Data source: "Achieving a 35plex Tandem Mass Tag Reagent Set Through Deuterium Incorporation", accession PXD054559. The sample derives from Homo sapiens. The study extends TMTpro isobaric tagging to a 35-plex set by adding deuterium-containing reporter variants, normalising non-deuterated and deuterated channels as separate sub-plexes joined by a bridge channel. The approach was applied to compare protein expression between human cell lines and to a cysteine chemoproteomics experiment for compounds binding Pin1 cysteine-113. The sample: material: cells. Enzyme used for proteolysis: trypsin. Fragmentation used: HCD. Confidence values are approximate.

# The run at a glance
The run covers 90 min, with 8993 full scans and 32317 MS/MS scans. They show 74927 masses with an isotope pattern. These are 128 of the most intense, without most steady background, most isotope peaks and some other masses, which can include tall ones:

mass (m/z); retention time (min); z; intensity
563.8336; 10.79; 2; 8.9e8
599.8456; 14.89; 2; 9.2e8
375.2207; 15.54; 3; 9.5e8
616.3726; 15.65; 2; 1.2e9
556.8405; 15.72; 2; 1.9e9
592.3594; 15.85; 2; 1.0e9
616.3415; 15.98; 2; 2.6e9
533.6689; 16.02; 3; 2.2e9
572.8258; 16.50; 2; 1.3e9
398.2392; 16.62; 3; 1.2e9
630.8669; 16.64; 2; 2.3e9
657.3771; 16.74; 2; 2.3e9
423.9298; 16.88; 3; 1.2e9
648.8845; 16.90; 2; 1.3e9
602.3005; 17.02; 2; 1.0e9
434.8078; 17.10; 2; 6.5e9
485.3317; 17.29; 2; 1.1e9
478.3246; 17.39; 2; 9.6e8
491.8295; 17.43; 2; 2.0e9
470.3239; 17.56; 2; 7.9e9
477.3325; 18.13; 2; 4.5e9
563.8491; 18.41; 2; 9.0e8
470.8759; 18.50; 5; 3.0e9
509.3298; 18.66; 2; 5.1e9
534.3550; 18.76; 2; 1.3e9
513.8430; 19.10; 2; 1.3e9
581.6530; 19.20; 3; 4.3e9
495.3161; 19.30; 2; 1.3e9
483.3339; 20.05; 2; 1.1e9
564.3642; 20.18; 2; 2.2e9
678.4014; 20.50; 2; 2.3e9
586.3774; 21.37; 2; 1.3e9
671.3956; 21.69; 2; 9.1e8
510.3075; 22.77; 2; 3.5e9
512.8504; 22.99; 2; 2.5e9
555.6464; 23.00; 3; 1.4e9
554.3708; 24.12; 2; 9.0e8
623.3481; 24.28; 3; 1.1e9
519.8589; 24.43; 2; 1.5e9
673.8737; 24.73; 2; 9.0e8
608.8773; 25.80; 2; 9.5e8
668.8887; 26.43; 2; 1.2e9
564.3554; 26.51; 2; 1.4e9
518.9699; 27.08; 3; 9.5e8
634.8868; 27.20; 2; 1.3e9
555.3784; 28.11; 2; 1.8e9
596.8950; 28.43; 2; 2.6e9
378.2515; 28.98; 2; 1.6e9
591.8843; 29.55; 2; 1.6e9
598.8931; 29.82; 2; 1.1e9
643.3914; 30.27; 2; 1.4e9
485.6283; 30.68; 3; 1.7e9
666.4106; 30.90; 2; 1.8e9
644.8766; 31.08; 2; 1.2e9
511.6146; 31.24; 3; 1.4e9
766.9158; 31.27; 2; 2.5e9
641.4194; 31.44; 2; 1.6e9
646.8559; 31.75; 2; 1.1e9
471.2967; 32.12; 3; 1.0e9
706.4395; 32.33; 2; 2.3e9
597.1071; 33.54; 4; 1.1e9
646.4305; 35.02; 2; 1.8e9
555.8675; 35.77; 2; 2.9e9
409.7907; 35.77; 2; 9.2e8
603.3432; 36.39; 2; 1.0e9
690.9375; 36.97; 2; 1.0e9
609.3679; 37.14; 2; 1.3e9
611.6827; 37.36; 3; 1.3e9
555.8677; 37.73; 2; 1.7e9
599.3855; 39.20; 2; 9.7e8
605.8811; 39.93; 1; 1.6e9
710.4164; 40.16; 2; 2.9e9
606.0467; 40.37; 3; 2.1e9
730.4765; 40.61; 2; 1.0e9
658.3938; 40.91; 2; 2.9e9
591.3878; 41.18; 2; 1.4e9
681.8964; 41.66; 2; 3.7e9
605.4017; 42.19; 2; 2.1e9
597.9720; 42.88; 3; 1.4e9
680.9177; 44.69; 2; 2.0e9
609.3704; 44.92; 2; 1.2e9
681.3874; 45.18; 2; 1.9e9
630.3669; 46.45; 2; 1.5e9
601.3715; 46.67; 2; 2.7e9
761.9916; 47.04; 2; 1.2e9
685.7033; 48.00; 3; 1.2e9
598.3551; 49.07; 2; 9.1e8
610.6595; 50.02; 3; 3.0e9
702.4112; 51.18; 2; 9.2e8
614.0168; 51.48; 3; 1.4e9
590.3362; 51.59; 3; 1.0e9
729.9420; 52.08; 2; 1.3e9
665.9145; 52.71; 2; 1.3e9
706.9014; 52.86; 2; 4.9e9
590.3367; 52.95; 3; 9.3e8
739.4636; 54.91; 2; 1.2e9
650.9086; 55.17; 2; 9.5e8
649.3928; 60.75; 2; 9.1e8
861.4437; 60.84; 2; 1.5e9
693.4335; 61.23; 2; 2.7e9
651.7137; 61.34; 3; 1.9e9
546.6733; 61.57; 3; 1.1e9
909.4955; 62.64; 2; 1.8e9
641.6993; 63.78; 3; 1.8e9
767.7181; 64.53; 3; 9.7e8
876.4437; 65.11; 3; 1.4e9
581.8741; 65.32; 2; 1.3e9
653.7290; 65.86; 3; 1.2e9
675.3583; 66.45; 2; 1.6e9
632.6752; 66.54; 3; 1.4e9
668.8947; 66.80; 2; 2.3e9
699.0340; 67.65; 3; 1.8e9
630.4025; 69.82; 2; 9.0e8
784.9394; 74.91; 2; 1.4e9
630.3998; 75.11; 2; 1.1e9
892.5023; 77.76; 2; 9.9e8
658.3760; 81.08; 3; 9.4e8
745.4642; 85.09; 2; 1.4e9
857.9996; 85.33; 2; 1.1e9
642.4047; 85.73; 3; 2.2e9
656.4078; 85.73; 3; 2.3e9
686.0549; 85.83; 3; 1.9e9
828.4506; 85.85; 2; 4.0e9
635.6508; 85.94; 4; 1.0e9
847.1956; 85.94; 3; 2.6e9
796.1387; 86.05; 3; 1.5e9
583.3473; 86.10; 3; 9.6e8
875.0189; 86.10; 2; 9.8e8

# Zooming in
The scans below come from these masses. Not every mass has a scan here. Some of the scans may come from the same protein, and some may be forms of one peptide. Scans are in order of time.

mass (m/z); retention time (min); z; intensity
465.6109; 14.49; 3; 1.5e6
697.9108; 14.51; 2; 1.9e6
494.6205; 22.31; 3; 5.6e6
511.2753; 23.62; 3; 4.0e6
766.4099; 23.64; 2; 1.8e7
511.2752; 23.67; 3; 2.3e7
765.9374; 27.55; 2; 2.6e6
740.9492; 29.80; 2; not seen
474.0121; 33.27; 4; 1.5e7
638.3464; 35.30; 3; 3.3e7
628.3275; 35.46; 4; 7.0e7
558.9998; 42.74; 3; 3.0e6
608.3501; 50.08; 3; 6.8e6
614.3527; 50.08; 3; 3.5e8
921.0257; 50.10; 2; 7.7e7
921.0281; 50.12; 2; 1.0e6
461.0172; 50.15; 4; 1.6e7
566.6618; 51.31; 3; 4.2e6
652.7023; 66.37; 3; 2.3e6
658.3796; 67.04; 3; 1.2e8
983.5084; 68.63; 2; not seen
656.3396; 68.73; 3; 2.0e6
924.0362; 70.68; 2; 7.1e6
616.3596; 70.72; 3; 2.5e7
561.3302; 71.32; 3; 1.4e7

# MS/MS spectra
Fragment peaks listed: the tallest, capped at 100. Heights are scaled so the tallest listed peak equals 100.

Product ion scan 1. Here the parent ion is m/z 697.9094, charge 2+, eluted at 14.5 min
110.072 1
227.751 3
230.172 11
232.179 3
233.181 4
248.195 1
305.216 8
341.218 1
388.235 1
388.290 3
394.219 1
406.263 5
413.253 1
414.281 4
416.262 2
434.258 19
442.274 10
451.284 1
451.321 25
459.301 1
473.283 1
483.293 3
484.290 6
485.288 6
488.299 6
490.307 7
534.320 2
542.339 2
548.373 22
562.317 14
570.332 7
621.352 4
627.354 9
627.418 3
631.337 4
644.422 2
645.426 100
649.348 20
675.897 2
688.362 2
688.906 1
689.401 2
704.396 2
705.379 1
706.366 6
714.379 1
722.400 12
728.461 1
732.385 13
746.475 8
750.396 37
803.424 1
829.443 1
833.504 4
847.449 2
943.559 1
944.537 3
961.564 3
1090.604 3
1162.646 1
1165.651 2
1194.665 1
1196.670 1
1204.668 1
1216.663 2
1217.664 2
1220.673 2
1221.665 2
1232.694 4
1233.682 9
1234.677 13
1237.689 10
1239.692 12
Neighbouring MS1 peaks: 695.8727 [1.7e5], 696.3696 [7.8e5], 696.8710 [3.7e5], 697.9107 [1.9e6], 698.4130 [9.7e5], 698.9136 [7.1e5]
Assignment: (+304.21)-EQSTPPK(+304.21)
Estimated confidence: very high
Protein: La-related protein 4B (LARP4B, Q92615)
Interpreted peaks: 305.216: whole tag, 406.263: a(1), 434.258: b(1), 451.321: y(1), 534.320: a(2), 548.373: y(2), 562.317: b(2), 621.352: a(3), 627.418: y(3)-H2O, 631.337: b(3)-H2O, 645.426: y(3), 649.348: b(3), 688.906: precursor-H2O²⁺, 689.401: precursor-NH3²⁺, 722.400: a(4), 728.461: y(4)-H2O, 732.385: b(4)-H2O, 746.475: y(4), 750.396: b(4), 829.443: b(5)-H2O, 833.504: y(5), 847.449: b(5), 943.559: y(6)-H2O, 944.537: y(6)-NH3, 961.564: y(6)

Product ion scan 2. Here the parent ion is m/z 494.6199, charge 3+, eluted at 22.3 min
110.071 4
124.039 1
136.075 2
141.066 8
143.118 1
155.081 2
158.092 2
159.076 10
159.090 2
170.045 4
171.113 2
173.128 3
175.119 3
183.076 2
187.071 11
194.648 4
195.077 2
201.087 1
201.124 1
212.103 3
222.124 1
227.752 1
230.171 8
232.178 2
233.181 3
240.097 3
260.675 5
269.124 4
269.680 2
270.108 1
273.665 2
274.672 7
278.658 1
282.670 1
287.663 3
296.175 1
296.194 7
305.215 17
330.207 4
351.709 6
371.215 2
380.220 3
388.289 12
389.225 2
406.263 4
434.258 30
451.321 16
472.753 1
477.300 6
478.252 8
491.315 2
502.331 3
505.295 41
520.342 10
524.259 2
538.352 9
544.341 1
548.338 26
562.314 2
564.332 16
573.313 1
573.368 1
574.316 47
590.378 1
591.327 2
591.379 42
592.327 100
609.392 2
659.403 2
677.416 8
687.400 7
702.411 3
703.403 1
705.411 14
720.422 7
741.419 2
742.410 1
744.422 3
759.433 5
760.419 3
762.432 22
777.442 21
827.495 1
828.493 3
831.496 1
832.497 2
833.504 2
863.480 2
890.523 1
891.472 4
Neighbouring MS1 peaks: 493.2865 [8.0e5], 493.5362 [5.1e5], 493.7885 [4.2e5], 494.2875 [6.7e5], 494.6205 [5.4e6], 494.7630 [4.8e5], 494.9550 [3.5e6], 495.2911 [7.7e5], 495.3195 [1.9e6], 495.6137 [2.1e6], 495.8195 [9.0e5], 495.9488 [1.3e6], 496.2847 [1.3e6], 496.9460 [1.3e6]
Assignment: unknown

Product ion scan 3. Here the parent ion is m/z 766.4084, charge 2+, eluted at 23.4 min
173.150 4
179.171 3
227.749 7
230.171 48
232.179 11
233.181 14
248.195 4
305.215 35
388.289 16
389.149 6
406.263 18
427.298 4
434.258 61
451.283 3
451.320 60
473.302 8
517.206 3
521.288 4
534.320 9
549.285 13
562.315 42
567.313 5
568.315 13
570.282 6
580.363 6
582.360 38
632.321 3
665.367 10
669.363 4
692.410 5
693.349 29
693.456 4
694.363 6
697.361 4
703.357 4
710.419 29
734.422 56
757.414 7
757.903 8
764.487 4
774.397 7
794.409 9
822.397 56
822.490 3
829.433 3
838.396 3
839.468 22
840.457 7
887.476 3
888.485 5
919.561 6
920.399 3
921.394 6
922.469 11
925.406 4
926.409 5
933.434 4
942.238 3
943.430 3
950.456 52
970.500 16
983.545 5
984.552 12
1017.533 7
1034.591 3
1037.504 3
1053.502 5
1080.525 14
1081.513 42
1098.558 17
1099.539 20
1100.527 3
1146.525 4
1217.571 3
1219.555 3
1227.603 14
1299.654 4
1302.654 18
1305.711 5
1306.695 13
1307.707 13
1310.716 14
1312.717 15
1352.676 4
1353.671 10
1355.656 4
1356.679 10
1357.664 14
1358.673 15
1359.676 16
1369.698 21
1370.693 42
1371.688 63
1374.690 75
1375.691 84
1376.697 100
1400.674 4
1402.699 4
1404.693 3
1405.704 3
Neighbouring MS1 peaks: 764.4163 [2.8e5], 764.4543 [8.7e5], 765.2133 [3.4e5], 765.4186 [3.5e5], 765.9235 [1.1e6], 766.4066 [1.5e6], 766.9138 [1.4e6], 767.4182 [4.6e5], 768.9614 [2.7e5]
Assignment: (+304.21)-EQMEQMK(+304.21)
Estimated confidence: very high
Protein: Protein FAM50A (FAM50A, Q14320)
Interpreted peaks: 305.215: whole tag, 389.149: internal QME, 406.263: a(1), 434.258: b(1), 451.320: y(1), 517.206: internal QMEQ, 534.320: a(2), 562.315: b(2), 582.360: y(2), 665.367: a(3), 692.410: y(3)-H2O, 693.349: b(3), 710.419: y(3), 757.903: precursor-NH3²⁺, 822.397: b(4), 839.468: y(4), 933.434: b(5)-NH3, 950.456: b(5), 970.500: y(5), 1098.558: y(6)

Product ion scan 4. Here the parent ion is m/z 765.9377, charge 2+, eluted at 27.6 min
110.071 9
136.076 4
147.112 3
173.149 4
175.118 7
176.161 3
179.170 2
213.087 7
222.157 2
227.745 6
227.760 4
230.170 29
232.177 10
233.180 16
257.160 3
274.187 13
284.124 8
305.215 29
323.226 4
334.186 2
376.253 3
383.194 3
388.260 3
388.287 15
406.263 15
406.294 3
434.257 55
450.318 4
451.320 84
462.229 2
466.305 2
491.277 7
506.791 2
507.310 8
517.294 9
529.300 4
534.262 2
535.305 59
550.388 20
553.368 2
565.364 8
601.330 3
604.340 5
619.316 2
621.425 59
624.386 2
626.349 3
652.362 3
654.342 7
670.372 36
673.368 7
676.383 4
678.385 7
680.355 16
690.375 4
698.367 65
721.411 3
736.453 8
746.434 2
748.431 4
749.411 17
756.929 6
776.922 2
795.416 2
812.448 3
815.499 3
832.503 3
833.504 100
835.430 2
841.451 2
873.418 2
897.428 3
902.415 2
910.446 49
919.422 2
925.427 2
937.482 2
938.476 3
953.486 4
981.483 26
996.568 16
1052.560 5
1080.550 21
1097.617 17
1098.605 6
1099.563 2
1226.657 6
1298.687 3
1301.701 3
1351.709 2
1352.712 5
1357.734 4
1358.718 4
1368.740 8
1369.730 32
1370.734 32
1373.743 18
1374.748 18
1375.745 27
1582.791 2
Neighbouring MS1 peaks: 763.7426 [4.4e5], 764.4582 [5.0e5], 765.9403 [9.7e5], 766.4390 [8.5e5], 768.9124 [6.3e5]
Assignment: (+304.21)-ETYPDAVK(+304.21)
Estimated confidence: very high
Protein: Non-structural maintenance of chromosomes element 1 homolog (NSMCE1, Q8WV22)
Interpreted peaks: 136.076: immonium Y, 213.087: internal PD, 284.124: internal PDA, 305.215: whole tag, 383.194: internal PDAV, 406.263: a(1), 434.257: b(1), 451.320: y(1), 507.310: a(2), 517.294: b(2)-H2O, 535.305: b(2), 550.388: y(2), 621.425: y(3), 670.372: a(3), 680.355: b(3)-H2O, 698.367: b(3), 736.453: y(4), 756.929: precursor-H2O²⁺, 795.416: b(4), 815.499: y(5)-H2O, 833.504: y(5), 910.446: b(5), 953.486: a(6), 981.483: b(6), 996.568: y(6), 1052.560: a(7), 1080.550: b(7), 1097.617: y(7)

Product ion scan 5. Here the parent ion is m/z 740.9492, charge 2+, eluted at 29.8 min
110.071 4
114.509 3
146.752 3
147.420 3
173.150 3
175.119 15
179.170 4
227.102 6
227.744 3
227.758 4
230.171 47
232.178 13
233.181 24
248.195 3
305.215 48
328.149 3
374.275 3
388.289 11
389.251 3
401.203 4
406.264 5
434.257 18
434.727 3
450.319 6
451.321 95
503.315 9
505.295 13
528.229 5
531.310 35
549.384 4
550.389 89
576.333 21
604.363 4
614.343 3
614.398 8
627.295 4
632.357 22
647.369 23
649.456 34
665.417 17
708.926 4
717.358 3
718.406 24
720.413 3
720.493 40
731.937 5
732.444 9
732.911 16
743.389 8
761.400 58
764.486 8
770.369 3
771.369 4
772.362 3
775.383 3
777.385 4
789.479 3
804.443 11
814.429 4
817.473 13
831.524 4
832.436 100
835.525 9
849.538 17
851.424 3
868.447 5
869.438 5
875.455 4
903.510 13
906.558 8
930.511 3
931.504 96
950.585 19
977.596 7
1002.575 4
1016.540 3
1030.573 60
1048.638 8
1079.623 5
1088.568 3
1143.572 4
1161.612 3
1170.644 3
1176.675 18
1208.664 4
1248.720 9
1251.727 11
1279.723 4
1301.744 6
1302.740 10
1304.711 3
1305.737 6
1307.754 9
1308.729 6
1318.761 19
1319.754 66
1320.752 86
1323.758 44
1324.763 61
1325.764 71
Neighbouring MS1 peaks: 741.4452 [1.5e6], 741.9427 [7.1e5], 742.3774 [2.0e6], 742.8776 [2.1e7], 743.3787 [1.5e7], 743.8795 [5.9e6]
Assignment: (+304.21)-PETEAVVK(+304.21)
Estimated confidence: very high
Protein: Spectrin beta chain, non-erythrocytic 1 (SPTBN1, Q01082)
Interpreted peaks: 305.215: whole tag, 374.275: a(1), 401.203: internal TEAV, 451.321: y(1), 503.315: a(2), 531.310: b(2), 550.389: y(2), 604.363: a(3), 614.343: b(3)-H2O, 632.357: b(3), 649.456: y(3), 720.493: y(4), 731.937: precursor-H2O²⁺, 743.389: b(4)-H2O, 761.400: b(4), 804.443: a(5), 814.429: b(5)-H2O, 831.524: y(5)-H2O, 832.436: b(5), 849.538: y(5), 903.510: a(6), 931.504: b(6), 950.585: y(6), 1002.575: a(7), 1030.573: b(7), 1079.623: y(7)

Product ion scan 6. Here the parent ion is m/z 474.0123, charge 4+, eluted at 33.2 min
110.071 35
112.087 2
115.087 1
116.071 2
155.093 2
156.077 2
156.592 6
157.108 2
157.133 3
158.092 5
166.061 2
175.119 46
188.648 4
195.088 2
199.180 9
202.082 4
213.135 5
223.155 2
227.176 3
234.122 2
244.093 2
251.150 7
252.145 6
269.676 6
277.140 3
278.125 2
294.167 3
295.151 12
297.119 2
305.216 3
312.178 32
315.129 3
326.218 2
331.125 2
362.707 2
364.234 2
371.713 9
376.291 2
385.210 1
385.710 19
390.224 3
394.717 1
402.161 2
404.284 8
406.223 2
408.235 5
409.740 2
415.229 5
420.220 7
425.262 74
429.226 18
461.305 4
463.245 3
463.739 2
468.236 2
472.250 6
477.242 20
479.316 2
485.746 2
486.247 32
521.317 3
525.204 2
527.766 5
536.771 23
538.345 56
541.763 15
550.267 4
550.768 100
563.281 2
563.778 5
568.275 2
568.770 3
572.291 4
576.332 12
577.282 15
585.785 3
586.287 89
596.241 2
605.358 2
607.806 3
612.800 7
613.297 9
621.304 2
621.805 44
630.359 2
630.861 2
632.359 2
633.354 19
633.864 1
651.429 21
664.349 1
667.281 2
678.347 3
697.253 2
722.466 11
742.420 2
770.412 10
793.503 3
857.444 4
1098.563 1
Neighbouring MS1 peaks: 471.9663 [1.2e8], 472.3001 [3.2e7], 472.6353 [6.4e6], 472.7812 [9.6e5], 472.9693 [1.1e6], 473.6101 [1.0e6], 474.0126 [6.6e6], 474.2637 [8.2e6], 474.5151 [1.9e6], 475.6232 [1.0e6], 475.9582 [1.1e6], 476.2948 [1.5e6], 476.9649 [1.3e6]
Assignment: (+304.21)-VGN(+0.98)GHSNEAALILHR
Estimated confidence: very high
Protein: Alpha-mannosidase 2 (MAN2A1, Q16706)
Interpreted peaks: 110.071: immonium H, 112.087: immonium R-NH3, 156.592: y(2)²⁺, 157.108: y(1)-H2O, 158.092: y(1)-NH3, 175.119: y(1), 195.088: internal GH, 199.180: internal LI-CO, 202.082: internal SN, 213.135: y(3)²⁺, 223.155: internal LH-CO, 227.176: internal LI, 244.093: internal NE, 251.150: internal LH, 269.676: y(4)²⁺, 294.167: y(2)-H2O, 295.151: y(2)-NH3, 297.119: internal NEA-H2O, 305.216: whole tag, 312.178: y(2), 315.129: internal NEA, 326.218: y(5)²⁺, 331.125: internal SNE, 364.234: internal ILH, 376.291: a(1), 385.210: internal EAAL, 385.710: b(5)²⁺, 402.161: internal SNEA, 404.284: b(1), 408.235: y(3)-NH3, 420.220: b(6)-H2O²⁺, 425.262: y(3), 429.226: b(6)²⁺, 461.305: b(2), 477.242: b(7)-H2O²⁺, 486.247: b(7)²⁺, 521.317: y(4)-NH3, 538.345: y(4), 541.763: b(8)-H2O²⁺, 550.768: b(8)²⁺, 576.332: b(3), 577.282: b(9)-H2O²⁺, 586.287: b(9)²⁺, 605.358: a(4), 612.800: b(10)-H2O²⁺, 613.297: b(10)-NH3²⁺, 621.805: b(10)²⁺, 633.354: b(4), 651.429: y(5), 678.347: b(11)²⁺, 722.466: y(6), 742.420: a(5), 770.412: b(5), 793.503: y(7), 857.444: b(6)

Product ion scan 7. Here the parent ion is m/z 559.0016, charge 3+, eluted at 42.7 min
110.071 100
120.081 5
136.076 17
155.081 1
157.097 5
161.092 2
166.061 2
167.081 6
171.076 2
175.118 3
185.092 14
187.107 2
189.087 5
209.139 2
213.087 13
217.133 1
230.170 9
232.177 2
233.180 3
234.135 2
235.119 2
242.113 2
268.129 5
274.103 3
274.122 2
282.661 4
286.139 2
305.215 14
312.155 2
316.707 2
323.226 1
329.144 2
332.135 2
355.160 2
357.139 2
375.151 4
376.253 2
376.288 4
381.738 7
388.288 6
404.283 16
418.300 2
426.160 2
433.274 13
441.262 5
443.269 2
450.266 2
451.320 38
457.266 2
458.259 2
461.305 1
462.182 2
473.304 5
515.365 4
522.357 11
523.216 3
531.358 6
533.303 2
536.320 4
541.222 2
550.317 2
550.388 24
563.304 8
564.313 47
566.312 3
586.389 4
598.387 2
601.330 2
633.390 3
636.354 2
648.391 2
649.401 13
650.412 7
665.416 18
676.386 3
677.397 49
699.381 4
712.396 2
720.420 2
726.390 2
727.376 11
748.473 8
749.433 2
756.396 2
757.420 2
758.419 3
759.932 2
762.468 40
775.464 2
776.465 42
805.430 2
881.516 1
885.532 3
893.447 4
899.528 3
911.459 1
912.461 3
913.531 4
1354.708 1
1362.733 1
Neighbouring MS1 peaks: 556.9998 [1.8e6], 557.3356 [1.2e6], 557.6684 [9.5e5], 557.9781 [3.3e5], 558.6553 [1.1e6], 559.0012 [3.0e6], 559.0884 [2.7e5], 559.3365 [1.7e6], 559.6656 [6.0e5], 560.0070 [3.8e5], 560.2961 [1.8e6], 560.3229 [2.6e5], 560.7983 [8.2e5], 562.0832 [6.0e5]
Assignment: (+304.21)-VC(+57.02)LVHPDVK(+304.21)
Estimated confidence: very high
Protein: Putative GTP-binding protein 6 (GTPBP6, O43824)
Interpreted peaks: 110.071: immonium H, 185.092: internal PD-CO, 213.087: internal PD, 235.119: internal HP, 274.122: internal C(+57.02)L, 305.215: whole tag, 312.155: internal PDV, 376.288: a(1), 381.738: y(4)²⁺, 404.283: b(1), 441.262: y(5)-H2O²⁺, 450.266: y(5)²⁺, 451.320: y(1), 457.266: b(5)²⁺, 536.320: a(2), 550.388: y(2), 563.304: b(7)²⁺, 564.313: b(2), 636.354: y(8)²⁺, 648.391: y(3)-NH3, 649.401: a(3), 665.416: y(3), 677.397: b(3), 748.473: a(4), 762.468: y(4), 776.465: b(4), 881.516: y(5)-H2O, 885.532: a(5), 899.528: y(5), 913.531: b(5)

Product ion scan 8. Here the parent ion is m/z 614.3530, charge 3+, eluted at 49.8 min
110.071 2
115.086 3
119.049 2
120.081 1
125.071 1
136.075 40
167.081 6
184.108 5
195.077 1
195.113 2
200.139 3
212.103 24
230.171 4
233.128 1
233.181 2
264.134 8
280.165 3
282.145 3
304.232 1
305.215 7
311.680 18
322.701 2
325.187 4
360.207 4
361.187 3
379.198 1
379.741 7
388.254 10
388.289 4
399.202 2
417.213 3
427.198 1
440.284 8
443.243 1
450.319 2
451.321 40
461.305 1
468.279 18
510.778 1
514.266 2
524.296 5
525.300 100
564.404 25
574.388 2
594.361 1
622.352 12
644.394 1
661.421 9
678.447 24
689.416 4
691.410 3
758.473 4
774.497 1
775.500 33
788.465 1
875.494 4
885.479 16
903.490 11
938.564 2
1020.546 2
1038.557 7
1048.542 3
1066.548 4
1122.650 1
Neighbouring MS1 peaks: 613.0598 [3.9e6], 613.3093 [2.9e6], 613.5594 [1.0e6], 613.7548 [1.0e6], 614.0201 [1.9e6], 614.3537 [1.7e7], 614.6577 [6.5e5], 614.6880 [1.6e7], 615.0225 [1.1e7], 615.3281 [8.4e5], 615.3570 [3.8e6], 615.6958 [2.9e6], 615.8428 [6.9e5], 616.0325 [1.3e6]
Assignment: (+304.21)-YGPPPSYPNLK(+304.21)
Estimated confidence: very high
Protein: Splicing factor 3B subunit 2 (SF3B2, Q13435)
Interpreted peaks: 136.075: immonium Y, 184.108: internal PN-CO, 195.113: internal PP, 212.103: internal PN, 264.134: internal PPS-H2O, 282.145: internal PPS, 305.215: whole tag, 325.187: internal PNL, 379.198: internal PPPS, 379.741: y(4)-NH3²⁺, 388.254: y(4)²⁺, 440.284: a(1), 451.321: y(1), 468.279: b(1), 525.300: b(2), 564.404: y(2), 594.361: a(3), 622.352: b(3), 661.421: y(3)-NH3, 678.447: y(3), 758.473: y(4)-NH3, 775.500: y(4), 875.494: a(6), 885.479: b(6)-H2O, 903.490: b(6), 938.564: y(5), 1038.557: a(7), 1048.542: b(7)-H2O, 1066.548: b(7), 1122.650: y(7)

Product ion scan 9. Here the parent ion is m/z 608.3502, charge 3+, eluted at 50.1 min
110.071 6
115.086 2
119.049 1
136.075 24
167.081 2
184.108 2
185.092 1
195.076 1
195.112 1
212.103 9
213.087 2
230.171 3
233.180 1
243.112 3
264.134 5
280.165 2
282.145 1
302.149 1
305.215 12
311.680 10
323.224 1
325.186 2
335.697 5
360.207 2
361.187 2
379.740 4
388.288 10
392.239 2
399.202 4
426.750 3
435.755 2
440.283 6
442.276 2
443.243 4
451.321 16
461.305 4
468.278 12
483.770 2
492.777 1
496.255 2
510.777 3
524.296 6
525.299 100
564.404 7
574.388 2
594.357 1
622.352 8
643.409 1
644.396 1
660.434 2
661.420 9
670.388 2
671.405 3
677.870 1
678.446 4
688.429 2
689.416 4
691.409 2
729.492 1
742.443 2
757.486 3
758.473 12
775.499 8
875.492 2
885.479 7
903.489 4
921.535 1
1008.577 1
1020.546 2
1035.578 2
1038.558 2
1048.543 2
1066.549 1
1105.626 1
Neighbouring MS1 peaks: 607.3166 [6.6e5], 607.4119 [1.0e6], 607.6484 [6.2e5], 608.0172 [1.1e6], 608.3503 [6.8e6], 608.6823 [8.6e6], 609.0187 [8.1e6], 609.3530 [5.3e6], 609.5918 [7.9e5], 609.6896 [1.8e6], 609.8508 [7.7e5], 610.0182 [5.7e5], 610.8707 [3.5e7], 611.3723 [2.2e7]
Assignment: not identified

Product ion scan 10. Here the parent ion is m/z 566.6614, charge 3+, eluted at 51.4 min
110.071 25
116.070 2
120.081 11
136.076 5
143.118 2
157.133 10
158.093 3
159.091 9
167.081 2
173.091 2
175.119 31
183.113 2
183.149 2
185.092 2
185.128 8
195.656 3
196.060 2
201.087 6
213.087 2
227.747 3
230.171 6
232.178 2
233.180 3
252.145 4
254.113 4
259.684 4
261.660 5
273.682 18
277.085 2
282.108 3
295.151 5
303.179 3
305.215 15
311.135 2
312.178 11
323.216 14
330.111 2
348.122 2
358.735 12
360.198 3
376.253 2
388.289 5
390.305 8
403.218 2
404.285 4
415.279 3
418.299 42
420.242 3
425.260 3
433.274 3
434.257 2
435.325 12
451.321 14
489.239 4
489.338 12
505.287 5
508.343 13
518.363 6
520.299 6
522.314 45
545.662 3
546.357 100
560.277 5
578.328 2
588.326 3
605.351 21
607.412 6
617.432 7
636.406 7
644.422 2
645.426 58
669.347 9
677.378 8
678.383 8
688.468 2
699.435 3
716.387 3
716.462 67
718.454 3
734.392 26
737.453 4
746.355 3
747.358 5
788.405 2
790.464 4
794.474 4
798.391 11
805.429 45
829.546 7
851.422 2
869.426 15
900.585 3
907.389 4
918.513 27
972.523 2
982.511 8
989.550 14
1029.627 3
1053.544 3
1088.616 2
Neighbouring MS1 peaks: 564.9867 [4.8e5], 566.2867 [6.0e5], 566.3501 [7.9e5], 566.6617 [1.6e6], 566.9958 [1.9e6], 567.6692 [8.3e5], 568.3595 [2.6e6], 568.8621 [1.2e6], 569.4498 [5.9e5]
Assignment: (+304.21)-LQVALAEM(+15.99)PLHR
Estimated confidence: very high
Protein: Putative GTP-binding protein 6 (GTPBP6, O43824)
Interpreted peaks: 110.071: immonium H, 157.133: internal AL-CO, 158.093: y(1)-NH3, 173.091: internal AE-CO, 175.119: y(1), 185.128: internal AL, 201.087: internal AE, 261.660: y(4)²⁺, 277.085: internal EM(+15.99), 295.151: y(2)-NH3, 305.215: whole tag, 312.178: y(2), 330.111: internal AEM(+15.99)-H2O, 348.122: internal AEM(+15.99), 390.305: a(1), 418.299: b(1), 425.260: y(3), 505.287: y(4)-NH3, 518.363: a(2), 522.314: y(4), 546.357: b(2), 605.351: y(5)-CH4SO, 617.432: a(3), 645.426: b(3), 669.347: y(5), 688.468: a(4), 699.435: b(4)-NH3, 716.462: b(4), 734.392: y(6)-CH4SO, 798.391: y(6), 805.429: y(7)-CH4SO, 829.546: b(5), 851.422: y(7)-H2O, 869.426: y(7), 900.585: b(6), 918.513: y(8)-CH4SO, 982.511: y(8), 989.550: y(9)-CH4SO, 1029.627: b(7), 1053.544: y(9), 1088.616: y(10)-CH4SO

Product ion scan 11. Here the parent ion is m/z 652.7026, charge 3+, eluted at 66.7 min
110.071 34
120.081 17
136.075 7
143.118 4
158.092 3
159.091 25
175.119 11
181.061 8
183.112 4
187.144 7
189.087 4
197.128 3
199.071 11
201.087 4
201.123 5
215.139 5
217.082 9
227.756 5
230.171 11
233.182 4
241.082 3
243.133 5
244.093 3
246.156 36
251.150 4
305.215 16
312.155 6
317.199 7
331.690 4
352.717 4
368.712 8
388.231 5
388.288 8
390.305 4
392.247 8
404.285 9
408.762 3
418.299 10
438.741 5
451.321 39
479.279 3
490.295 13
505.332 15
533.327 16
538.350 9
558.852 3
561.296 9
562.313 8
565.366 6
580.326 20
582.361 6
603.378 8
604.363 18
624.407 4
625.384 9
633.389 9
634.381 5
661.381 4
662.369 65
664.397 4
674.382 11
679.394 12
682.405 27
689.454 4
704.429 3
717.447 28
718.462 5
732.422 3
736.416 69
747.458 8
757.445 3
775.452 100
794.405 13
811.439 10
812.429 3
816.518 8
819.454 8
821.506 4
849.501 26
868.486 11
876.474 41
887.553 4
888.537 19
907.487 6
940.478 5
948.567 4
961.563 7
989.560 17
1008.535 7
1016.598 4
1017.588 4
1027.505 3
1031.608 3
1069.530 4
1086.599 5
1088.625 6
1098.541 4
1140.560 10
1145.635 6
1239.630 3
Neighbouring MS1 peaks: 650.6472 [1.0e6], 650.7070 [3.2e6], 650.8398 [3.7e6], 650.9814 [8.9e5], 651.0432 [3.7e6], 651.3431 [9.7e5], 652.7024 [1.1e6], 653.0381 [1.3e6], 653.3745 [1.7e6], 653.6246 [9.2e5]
Assignment: (+304.21)-SIQADGLVWGSSK(+304.21)
Estimated confidence: high
Protein: Elongation factor 1-beta (EEF1B2, P24534)
Interpreted peaks: 159.091: immonium W, 244.093: internal ADG, 305.215: whole tag, 392.247: b(1), 451.321: y(1), 505.332: b(2), 538.350: y(2), 625.384: y(3), 633.389: b(3), 662.369: y(10)²⁺, 664.397: y(4)-H2O, 682.405: y(4), 704.429: b(4), 819.454: b(5), 868.486: y(5), 876.474: b(6), 961.563: a(7), 989.560: b(7), 1088.625: b(8)

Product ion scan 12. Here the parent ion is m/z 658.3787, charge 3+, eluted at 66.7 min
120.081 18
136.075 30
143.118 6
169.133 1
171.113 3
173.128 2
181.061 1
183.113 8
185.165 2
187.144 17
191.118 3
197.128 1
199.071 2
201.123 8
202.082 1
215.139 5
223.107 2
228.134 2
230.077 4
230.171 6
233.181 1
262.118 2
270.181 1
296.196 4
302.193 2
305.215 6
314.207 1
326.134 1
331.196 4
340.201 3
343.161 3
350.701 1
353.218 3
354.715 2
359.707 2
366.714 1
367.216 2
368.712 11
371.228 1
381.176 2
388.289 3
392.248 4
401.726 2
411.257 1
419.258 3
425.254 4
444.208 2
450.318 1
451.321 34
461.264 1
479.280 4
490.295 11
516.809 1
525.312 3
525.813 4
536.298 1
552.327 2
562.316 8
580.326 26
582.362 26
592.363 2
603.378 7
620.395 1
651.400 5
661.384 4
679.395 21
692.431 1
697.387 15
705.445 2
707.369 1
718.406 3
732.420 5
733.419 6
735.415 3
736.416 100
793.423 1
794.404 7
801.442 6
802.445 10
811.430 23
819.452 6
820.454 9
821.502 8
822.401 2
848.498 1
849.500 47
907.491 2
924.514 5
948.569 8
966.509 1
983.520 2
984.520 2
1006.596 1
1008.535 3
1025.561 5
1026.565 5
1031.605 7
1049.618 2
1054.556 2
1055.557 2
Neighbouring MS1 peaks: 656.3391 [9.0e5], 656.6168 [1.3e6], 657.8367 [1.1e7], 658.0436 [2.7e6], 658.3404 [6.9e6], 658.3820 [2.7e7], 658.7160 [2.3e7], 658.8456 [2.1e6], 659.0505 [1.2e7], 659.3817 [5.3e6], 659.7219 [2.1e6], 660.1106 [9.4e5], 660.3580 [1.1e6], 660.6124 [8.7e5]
Assignment: (+304.21)-SSTVGLVTLNDMK(+304.21)
Estimated confidence: very high
Protein: Protein FAM50A (FAM50A, Q14320) (or a close relative)
Interpreted peaks: 143.118: internal GL-CO, 171.113: internal GL, 173.128: internal TV-CO, 183.113: internal TV-H2O, 187.144: internal TL-CO, 197.128: internal TL-H2O, 201.123: internal TV, 202.082: internal ND-CO, 215.139: internal TL, 228.134: internal LN, 230.077: internal ND, 270.181: internal VGL, 296.196: internal LVT-H2O, 305.215: whole tag, 314.207: internal LVT, 343.161: internal LND, 371.228: internal TVGL, 392.248: b(1), 444.208: internal TLND, 451.321: y(1), 461.264: b(2)-H2O, 479.280: b(2), 552.327: a(3), 562.316: b(3)-H2O, 580.326: b(3), 582.362: y(2), 651.400: a(4), 661.384: b(4)-H2O, 679.395: b(4), 697.387: y(3), 718.406: b(5)-H2O, 736.416: b(5), 793.423: y(4)-H2O, 794.404: y(4)-NH3, 811.430: y(4), 821.502: a(6), 849.500: b(6), 907.491: y(5)-NH3, 924.514: y(5), 948.569: b(7), 1008.535: y(6)-NH3, 1025.561: y(6), 1026.565: y(6) isotope, 1031.605: b(8)-H2O, 1049.618: b(8)

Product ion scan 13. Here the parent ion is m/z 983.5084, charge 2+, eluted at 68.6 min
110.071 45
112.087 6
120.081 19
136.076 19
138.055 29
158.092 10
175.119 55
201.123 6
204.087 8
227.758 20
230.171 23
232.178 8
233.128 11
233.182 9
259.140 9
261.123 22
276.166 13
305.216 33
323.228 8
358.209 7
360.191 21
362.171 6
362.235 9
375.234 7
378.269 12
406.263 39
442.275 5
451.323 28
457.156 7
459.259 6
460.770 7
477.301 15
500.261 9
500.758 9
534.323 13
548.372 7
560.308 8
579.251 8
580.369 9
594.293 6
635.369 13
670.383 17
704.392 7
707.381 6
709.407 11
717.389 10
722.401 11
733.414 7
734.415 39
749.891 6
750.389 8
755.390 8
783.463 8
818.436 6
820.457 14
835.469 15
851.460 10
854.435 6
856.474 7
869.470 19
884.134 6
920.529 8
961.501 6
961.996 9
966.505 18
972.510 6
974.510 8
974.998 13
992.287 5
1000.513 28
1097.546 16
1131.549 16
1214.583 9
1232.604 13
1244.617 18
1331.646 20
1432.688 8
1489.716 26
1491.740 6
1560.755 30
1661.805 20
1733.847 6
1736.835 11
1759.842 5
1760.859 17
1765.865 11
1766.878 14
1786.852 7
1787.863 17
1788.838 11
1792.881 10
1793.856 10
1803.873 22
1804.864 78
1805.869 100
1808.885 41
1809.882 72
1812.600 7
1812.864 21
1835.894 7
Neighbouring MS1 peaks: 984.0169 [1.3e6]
Assignment: (+304.21)-TAGTSFMMTPYVVTR
Estimated confidence: very high
Protein: Isoform 1 of Mitogen-activated protein kinase 8 (MAPK8, P45983-2) (or a close relative)
Interpreted peaks: 112.087: immonium R-NH3, 120.081: immonium F, 136.076: immonium Y, 158.092: y(1)-NH3, 175.119: y(1), 259.140: y(2)-NH3, 276.166: y(2), 305.216: whole tag, 358.209: y(3)-NH3, 360.191: internal PYV, 362.171: internal TPY, 375.234: y(3), 378.269: a(1), 406.263: b(1), 459.259: internal PYVV, 477.301: b(2), 534.323: b(3), 560.308: internal PYVVT, 635.369: b(4), 704.392: b(5)-H2O, 717.389: y(6)-NH3, 722.401: b(5), 734.415: y(6), 818.436: y(7)-NH3, 835.469: y(7), 851.460: b(6)-H2O, 869.470: b(6), 966.505: y(8), 972.510: a(7), 974.510: precursor-H2O²⁺, 974.998: precursor-NH3²⁺, 1000.513: b(7), 1097.546: y(9), 1131.549: b(8), 1214.583: b(9)-H2O, 1232.604: b(9), 1244.617: y(10), 1331.646: y(11), 1432.688: y(12), 1489.716: y(13), 1560.755: y(14)

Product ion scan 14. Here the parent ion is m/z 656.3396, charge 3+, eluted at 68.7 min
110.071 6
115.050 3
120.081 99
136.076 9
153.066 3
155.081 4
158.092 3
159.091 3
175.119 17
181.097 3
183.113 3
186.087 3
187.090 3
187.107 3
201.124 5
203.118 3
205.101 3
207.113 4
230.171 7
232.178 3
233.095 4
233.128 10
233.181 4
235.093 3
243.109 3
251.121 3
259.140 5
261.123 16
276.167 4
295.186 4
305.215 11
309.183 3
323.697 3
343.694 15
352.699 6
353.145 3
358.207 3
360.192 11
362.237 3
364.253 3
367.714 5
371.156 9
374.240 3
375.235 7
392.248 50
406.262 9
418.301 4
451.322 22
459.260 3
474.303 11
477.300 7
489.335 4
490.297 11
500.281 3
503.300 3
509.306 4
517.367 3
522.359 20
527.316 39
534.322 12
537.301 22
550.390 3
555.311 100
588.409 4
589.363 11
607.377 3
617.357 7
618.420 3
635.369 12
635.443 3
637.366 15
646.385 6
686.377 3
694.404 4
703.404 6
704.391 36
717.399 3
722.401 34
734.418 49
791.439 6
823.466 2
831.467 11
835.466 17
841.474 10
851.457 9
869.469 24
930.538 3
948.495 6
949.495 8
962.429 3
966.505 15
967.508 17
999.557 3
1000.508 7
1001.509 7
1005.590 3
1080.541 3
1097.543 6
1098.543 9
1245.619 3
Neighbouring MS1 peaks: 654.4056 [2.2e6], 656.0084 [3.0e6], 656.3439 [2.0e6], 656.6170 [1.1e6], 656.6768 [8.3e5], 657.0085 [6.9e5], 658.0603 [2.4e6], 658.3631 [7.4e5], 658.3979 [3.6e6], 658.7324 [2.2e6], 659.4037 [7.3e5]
Assignment: (+304.21)-TAGTSFMMTPYVVTR isolated at M+1
Estimated confidence: very high
Protein: Isoform 1 of Mitogen-activated protein kinase 8 (MAPK8, P45983-2) (or a close relative)
Interpreted peaks: 120.081: immonium F, 136.076: immonium Y, 158.092: y(1)-NH3, 175.119: y(1), 183.113: internal VT-H2O, 201.124: internal VT, 205.101: internal MT-CO, 233.095: internal MT, 233.128: internal PY-CO, 259.140: y(2)-NH3, 261.123: internal PY, 276.167: y(2), 305.215: whole tag, 358.207: y(3)-NH3, 360.192: internal PYV, 367.714: y(6)²⁺, 375.235: y(3), 406.262: b(1), 459.260: internal PYVV, 474.303: y(4), 477.300: b(2), 534.322: b(3), 607.377: a(4), 617.357: b(4)-H2O, 635.369: b(4), 637.366: y(5), 694.404: a(5), 704.391: b(5)-H2O, 717.399: y(6)-NH3, 722.401: b(5), 734.418: y(6), 835.466: y(7), 841.474: a(6), 851.457: b(6)-H2O, 869.469: b(6), 948.495: y(8)-H2O, 949.495: y(8)-H2O isotope, 966.505: y(8), 967.508: y(8) isotope, 1000.508: b(7), 1001.509: b(7) isotope, 1097.543: y(9), 1098.543: y(9) isotope

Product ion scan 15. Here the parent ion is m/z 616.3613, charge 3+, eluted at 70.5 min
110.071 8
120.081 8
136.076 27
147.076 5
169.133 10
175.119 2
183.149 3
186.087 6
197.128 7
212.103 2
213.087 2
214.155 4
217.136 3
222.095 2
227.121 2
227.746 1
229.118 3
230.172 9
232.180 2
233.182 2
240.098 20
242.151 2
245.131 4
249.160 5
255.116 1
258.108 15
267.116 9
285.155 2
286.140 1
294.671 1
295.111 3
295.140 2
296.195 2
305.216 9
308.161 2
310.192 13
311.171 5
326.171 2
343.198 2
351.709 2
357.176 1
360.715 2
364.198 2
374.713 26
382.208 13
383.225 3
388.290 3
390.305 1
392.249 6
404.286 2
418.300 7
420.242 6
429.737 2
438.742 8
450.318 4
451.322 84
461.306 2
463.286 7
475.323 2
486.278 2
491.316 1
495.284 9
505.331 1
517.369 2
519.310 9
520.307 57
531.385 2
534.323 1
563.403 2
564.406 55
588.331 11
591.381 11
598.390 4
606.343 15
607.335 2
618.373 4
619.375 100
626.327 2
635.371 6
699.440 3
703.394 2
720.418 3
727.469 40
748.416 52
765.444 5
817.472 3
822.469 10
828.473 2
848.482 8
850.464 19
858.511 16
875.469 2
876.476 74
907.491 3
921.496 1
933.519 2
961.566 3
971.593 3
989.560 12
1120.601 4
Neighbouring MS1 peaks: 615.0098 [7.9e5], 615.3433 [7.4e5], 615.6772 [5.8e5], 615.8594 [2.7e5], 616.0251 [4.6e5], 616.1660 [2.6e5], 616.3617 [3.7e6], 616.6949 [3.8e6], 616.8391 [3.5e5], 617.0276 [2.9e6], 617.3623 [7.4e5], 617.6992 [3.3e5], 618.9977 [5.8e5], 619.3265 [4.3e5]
Assignment: (+304.21)-SAGVEQLMYIK(+304.21)
Estimated confidence: very high
Protein: Protein FAM50A (FAM50A, Q14320)
Interpreted peaks: 136.076: immonium Y, 214.155: internal QL-CO, 217.136: internal LM-CO, 229.118: internal VE, 240.098: internal EQ-H2O, 242.151: internal QL, 245.131: internal LM, 258.108: internal EQ, 267.116: internal MY-CO, 286.140: internal GVE, 295.111: internal MY, 305.216: whole tag, 357.176: internal VEQ, 392.249: b(1), 451.322: y(1), 463.286: b(2), 520.307: b(3), 564.406: y(2), 591.381: a(4), 606.343: y(7)-NH3²⁺, 619.375: b(4), 720.418: a(5), 727.469: y(3), 748.416: b(5), 848.482: a(6), 858.511: y(4), 876.476: b(6), 961.566: a(7), 971.593: y(5), 989.560: b(7), 1120.601: b(8)

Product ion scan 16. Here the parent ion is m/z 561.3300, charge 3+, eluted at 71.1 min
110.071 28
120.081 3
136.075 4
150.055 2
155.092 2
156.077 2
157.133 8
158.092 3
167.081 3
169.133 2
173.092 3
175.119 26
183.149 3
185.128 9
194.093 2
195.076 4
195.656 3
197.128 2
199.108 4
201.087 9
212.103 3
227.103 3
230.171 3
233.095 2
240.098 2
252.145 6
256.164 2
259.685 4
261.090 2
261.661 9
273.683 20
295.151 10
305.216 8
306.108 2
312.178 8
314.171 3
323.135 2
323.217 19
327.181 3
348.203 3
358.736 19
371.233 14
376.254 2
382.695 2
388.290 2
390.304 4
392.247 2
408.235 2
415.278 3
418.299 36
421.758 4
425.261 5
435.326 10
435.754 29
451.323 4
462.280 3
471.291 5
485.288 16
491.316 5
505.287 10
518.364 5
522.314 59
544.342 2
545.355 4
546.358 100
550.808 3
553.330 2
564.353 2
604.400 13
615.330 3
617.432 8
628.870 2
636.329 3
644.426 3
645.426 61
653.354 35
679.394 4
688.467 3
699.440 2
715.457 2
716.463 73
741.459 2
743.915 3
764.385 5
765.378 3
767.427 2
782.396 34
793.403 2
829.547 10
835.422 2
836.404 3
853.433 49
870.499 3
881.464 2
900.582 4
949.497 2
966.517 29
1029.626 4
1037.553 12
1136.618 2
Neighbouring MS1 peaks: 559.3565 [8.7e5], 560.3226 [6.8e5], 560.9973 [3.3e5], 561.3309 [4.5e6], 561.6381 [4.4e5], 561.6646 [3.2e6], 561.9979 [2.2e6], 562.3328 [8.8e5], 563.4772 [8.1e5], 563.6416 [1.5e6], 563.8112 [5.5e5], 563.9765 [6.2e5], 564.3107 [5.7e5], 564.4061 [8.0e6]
Compared with scan 10, the neutral mass is about 15.99 Da lighter. The peaks in common include that scan's b(5), b(6), b(7), y(1), y(2), y(3), y(4) and y(4)²⁺. Moved by the same mass: scan 10's y(5) to 653.354, y(6) to 782.396, y(7) to 853.433, y(8) to 966.517, y(9) to 1037.553.
Assignment: (+304.21)-LQVALAEMPLHR
Estimated confidence: very high
Protein: Putative GTP-binding protein 6 (GTPBP6, O43824)
Interpreted peaks: 110.071: immonium H, 157.133: internal AL-CO, 158.092: y(1)-NH3, 173.092: internal AE-CO, 175.119: y(1), 185.128: internal AL, 201.087: internal AE, 233.095: internal EM-CO, 256.164: internal ALA, 261.090: internal EM, 261.661: y(4)²⁺, 295.151: y(2)-NH3, 305.216: whole tag, 312.178: y(2), 314.171: internal LAE, 327.181: y(5)²⁺, 348.203: internal PLH, 382.695: y(6)-H2O²⁺, 390.304: a(1), 408.235: y(3)-NH3, 418.299: b(1), 425.261: y(3), 505.287: y(4)-NH3, 518.364: a(2), 522.314: y(4), 546.358: b(2), 617.432: a(3), 636.329: y(5)-NH3, 645.426: b(3), 653.354: y(5), 688.467: a(4), 699.440: b(4)-NH3, 716.463: b(4), 764.385: y(6)-H2O, 782.396: y(6), 829.547: b(5), 835.422: y(7)-H2O, 836.404: y(7)-NH3, 853.433: y(7), 900.582: b(6), 949.497: y(8)-NH3, 966.517: y(8), 1029.626: b(7), 1037.553: y(9), 1136.618: y(10)

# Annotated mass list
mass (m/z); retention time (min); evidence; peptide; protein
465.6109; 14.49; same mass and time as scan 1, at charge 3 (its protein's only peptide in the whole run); (+304.21)-EQSTPPK(+304.21); LARP4B (rests on one peptide)
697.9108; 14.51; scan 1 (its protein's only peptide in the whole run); (+304.21)-EQSTPPK(+304.21); LARP4B (rests on one peptide)
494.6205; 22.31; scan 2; unassigned; -
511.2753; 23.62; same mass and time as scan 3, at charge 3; (+304.21)-EQMEQMK(+304.21); FAM50A
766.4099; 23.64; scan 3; (+304.21)-EQMEQMK(+304.21); FAM50A
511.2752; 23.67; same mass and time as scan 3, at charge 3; (+304.21)-EQMEQMK(+304.21); FAM50A
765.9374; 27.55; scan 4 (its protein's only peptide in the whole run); (+304.21)-ETYPDAVK(+304.21); NSMCE1 (rests on one peptide)
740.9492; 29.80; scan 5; (+304.21)-PETEAVVK(+304.21); SPTBN1
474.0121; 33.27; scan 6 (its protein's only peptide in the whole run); (+304.21)-VGN(+0.98)GHSNEAALILHR; MAN2A1 (rests on one peptide)
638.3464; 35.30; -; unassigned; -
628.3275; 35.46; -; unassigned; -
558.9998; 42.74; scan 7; (+304.21)-VC(+57.02)LVHPDVK(+304.21); GTPBP6
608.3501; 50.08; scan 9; unassigned; -
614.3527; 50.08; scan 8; (+304.21)-YGPPPSYPNLK(+304.21); SF3B2
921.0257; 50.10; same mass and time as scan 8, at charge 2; (+304.21)-YGPPPSYPNLK(+304.21); SF3B2
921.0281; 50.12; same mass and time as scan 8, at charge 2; (+304.21)-YGPPPSYPNLK(+304.21); SF3B2
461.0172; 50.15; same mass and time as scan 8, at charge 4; (+304.21)-YGPPPSYPNLK(+304.21); SF3B2
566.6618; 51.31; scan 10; (+304.21)-LQVALAEM(+15.99)PLHR; GTPBP6
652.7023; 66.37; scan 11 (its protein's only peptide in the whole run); (+304.21)-SIQADGLVWGSSK(+304.21); EEF1B2 (rests on one peptide)
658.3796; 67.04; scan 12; (+304.21)-SSTVGLVTLNDMK(+304.21); FAM50A (or a close relative)
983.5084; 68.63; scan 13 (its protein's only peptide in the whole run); (+304.21)-TAGTSFMMTPYVVTR; MAPK8 (or a close relative) (rests on one peptide)
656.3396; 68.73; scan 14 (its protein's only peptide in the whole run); (+304.21)-TAGTSFMMTPYVVTR isolated at M+1; MAPK8 (or a close relative) (rests on one peptide)
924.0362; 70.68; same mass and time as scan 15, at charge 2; (+304.21)-SAGVEQLMYIK(+304.21); FAM50A
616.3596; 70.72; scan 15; (+304.21)-SAGVEQLMYIK(+304.21); FAM50A
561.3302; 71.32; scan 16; (+304.21)-LQVALAEMPLHR; GTPBP6

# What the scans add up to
- Scans 3, 12 and 15: 3 peptides of Protein FAM50A (FAM50A, Q14320). These scans cover residues 26-32, 62-74 and 243-253 of its 339 residues. 1 of the peptides could also come from a close relative.
- Scans 7, 10 and 16: 2 peptides of Putative GTP-binding protein 6 (GTPBP6, O43824). These scans cover residues 98-106 and 219-230 of its 516 residues.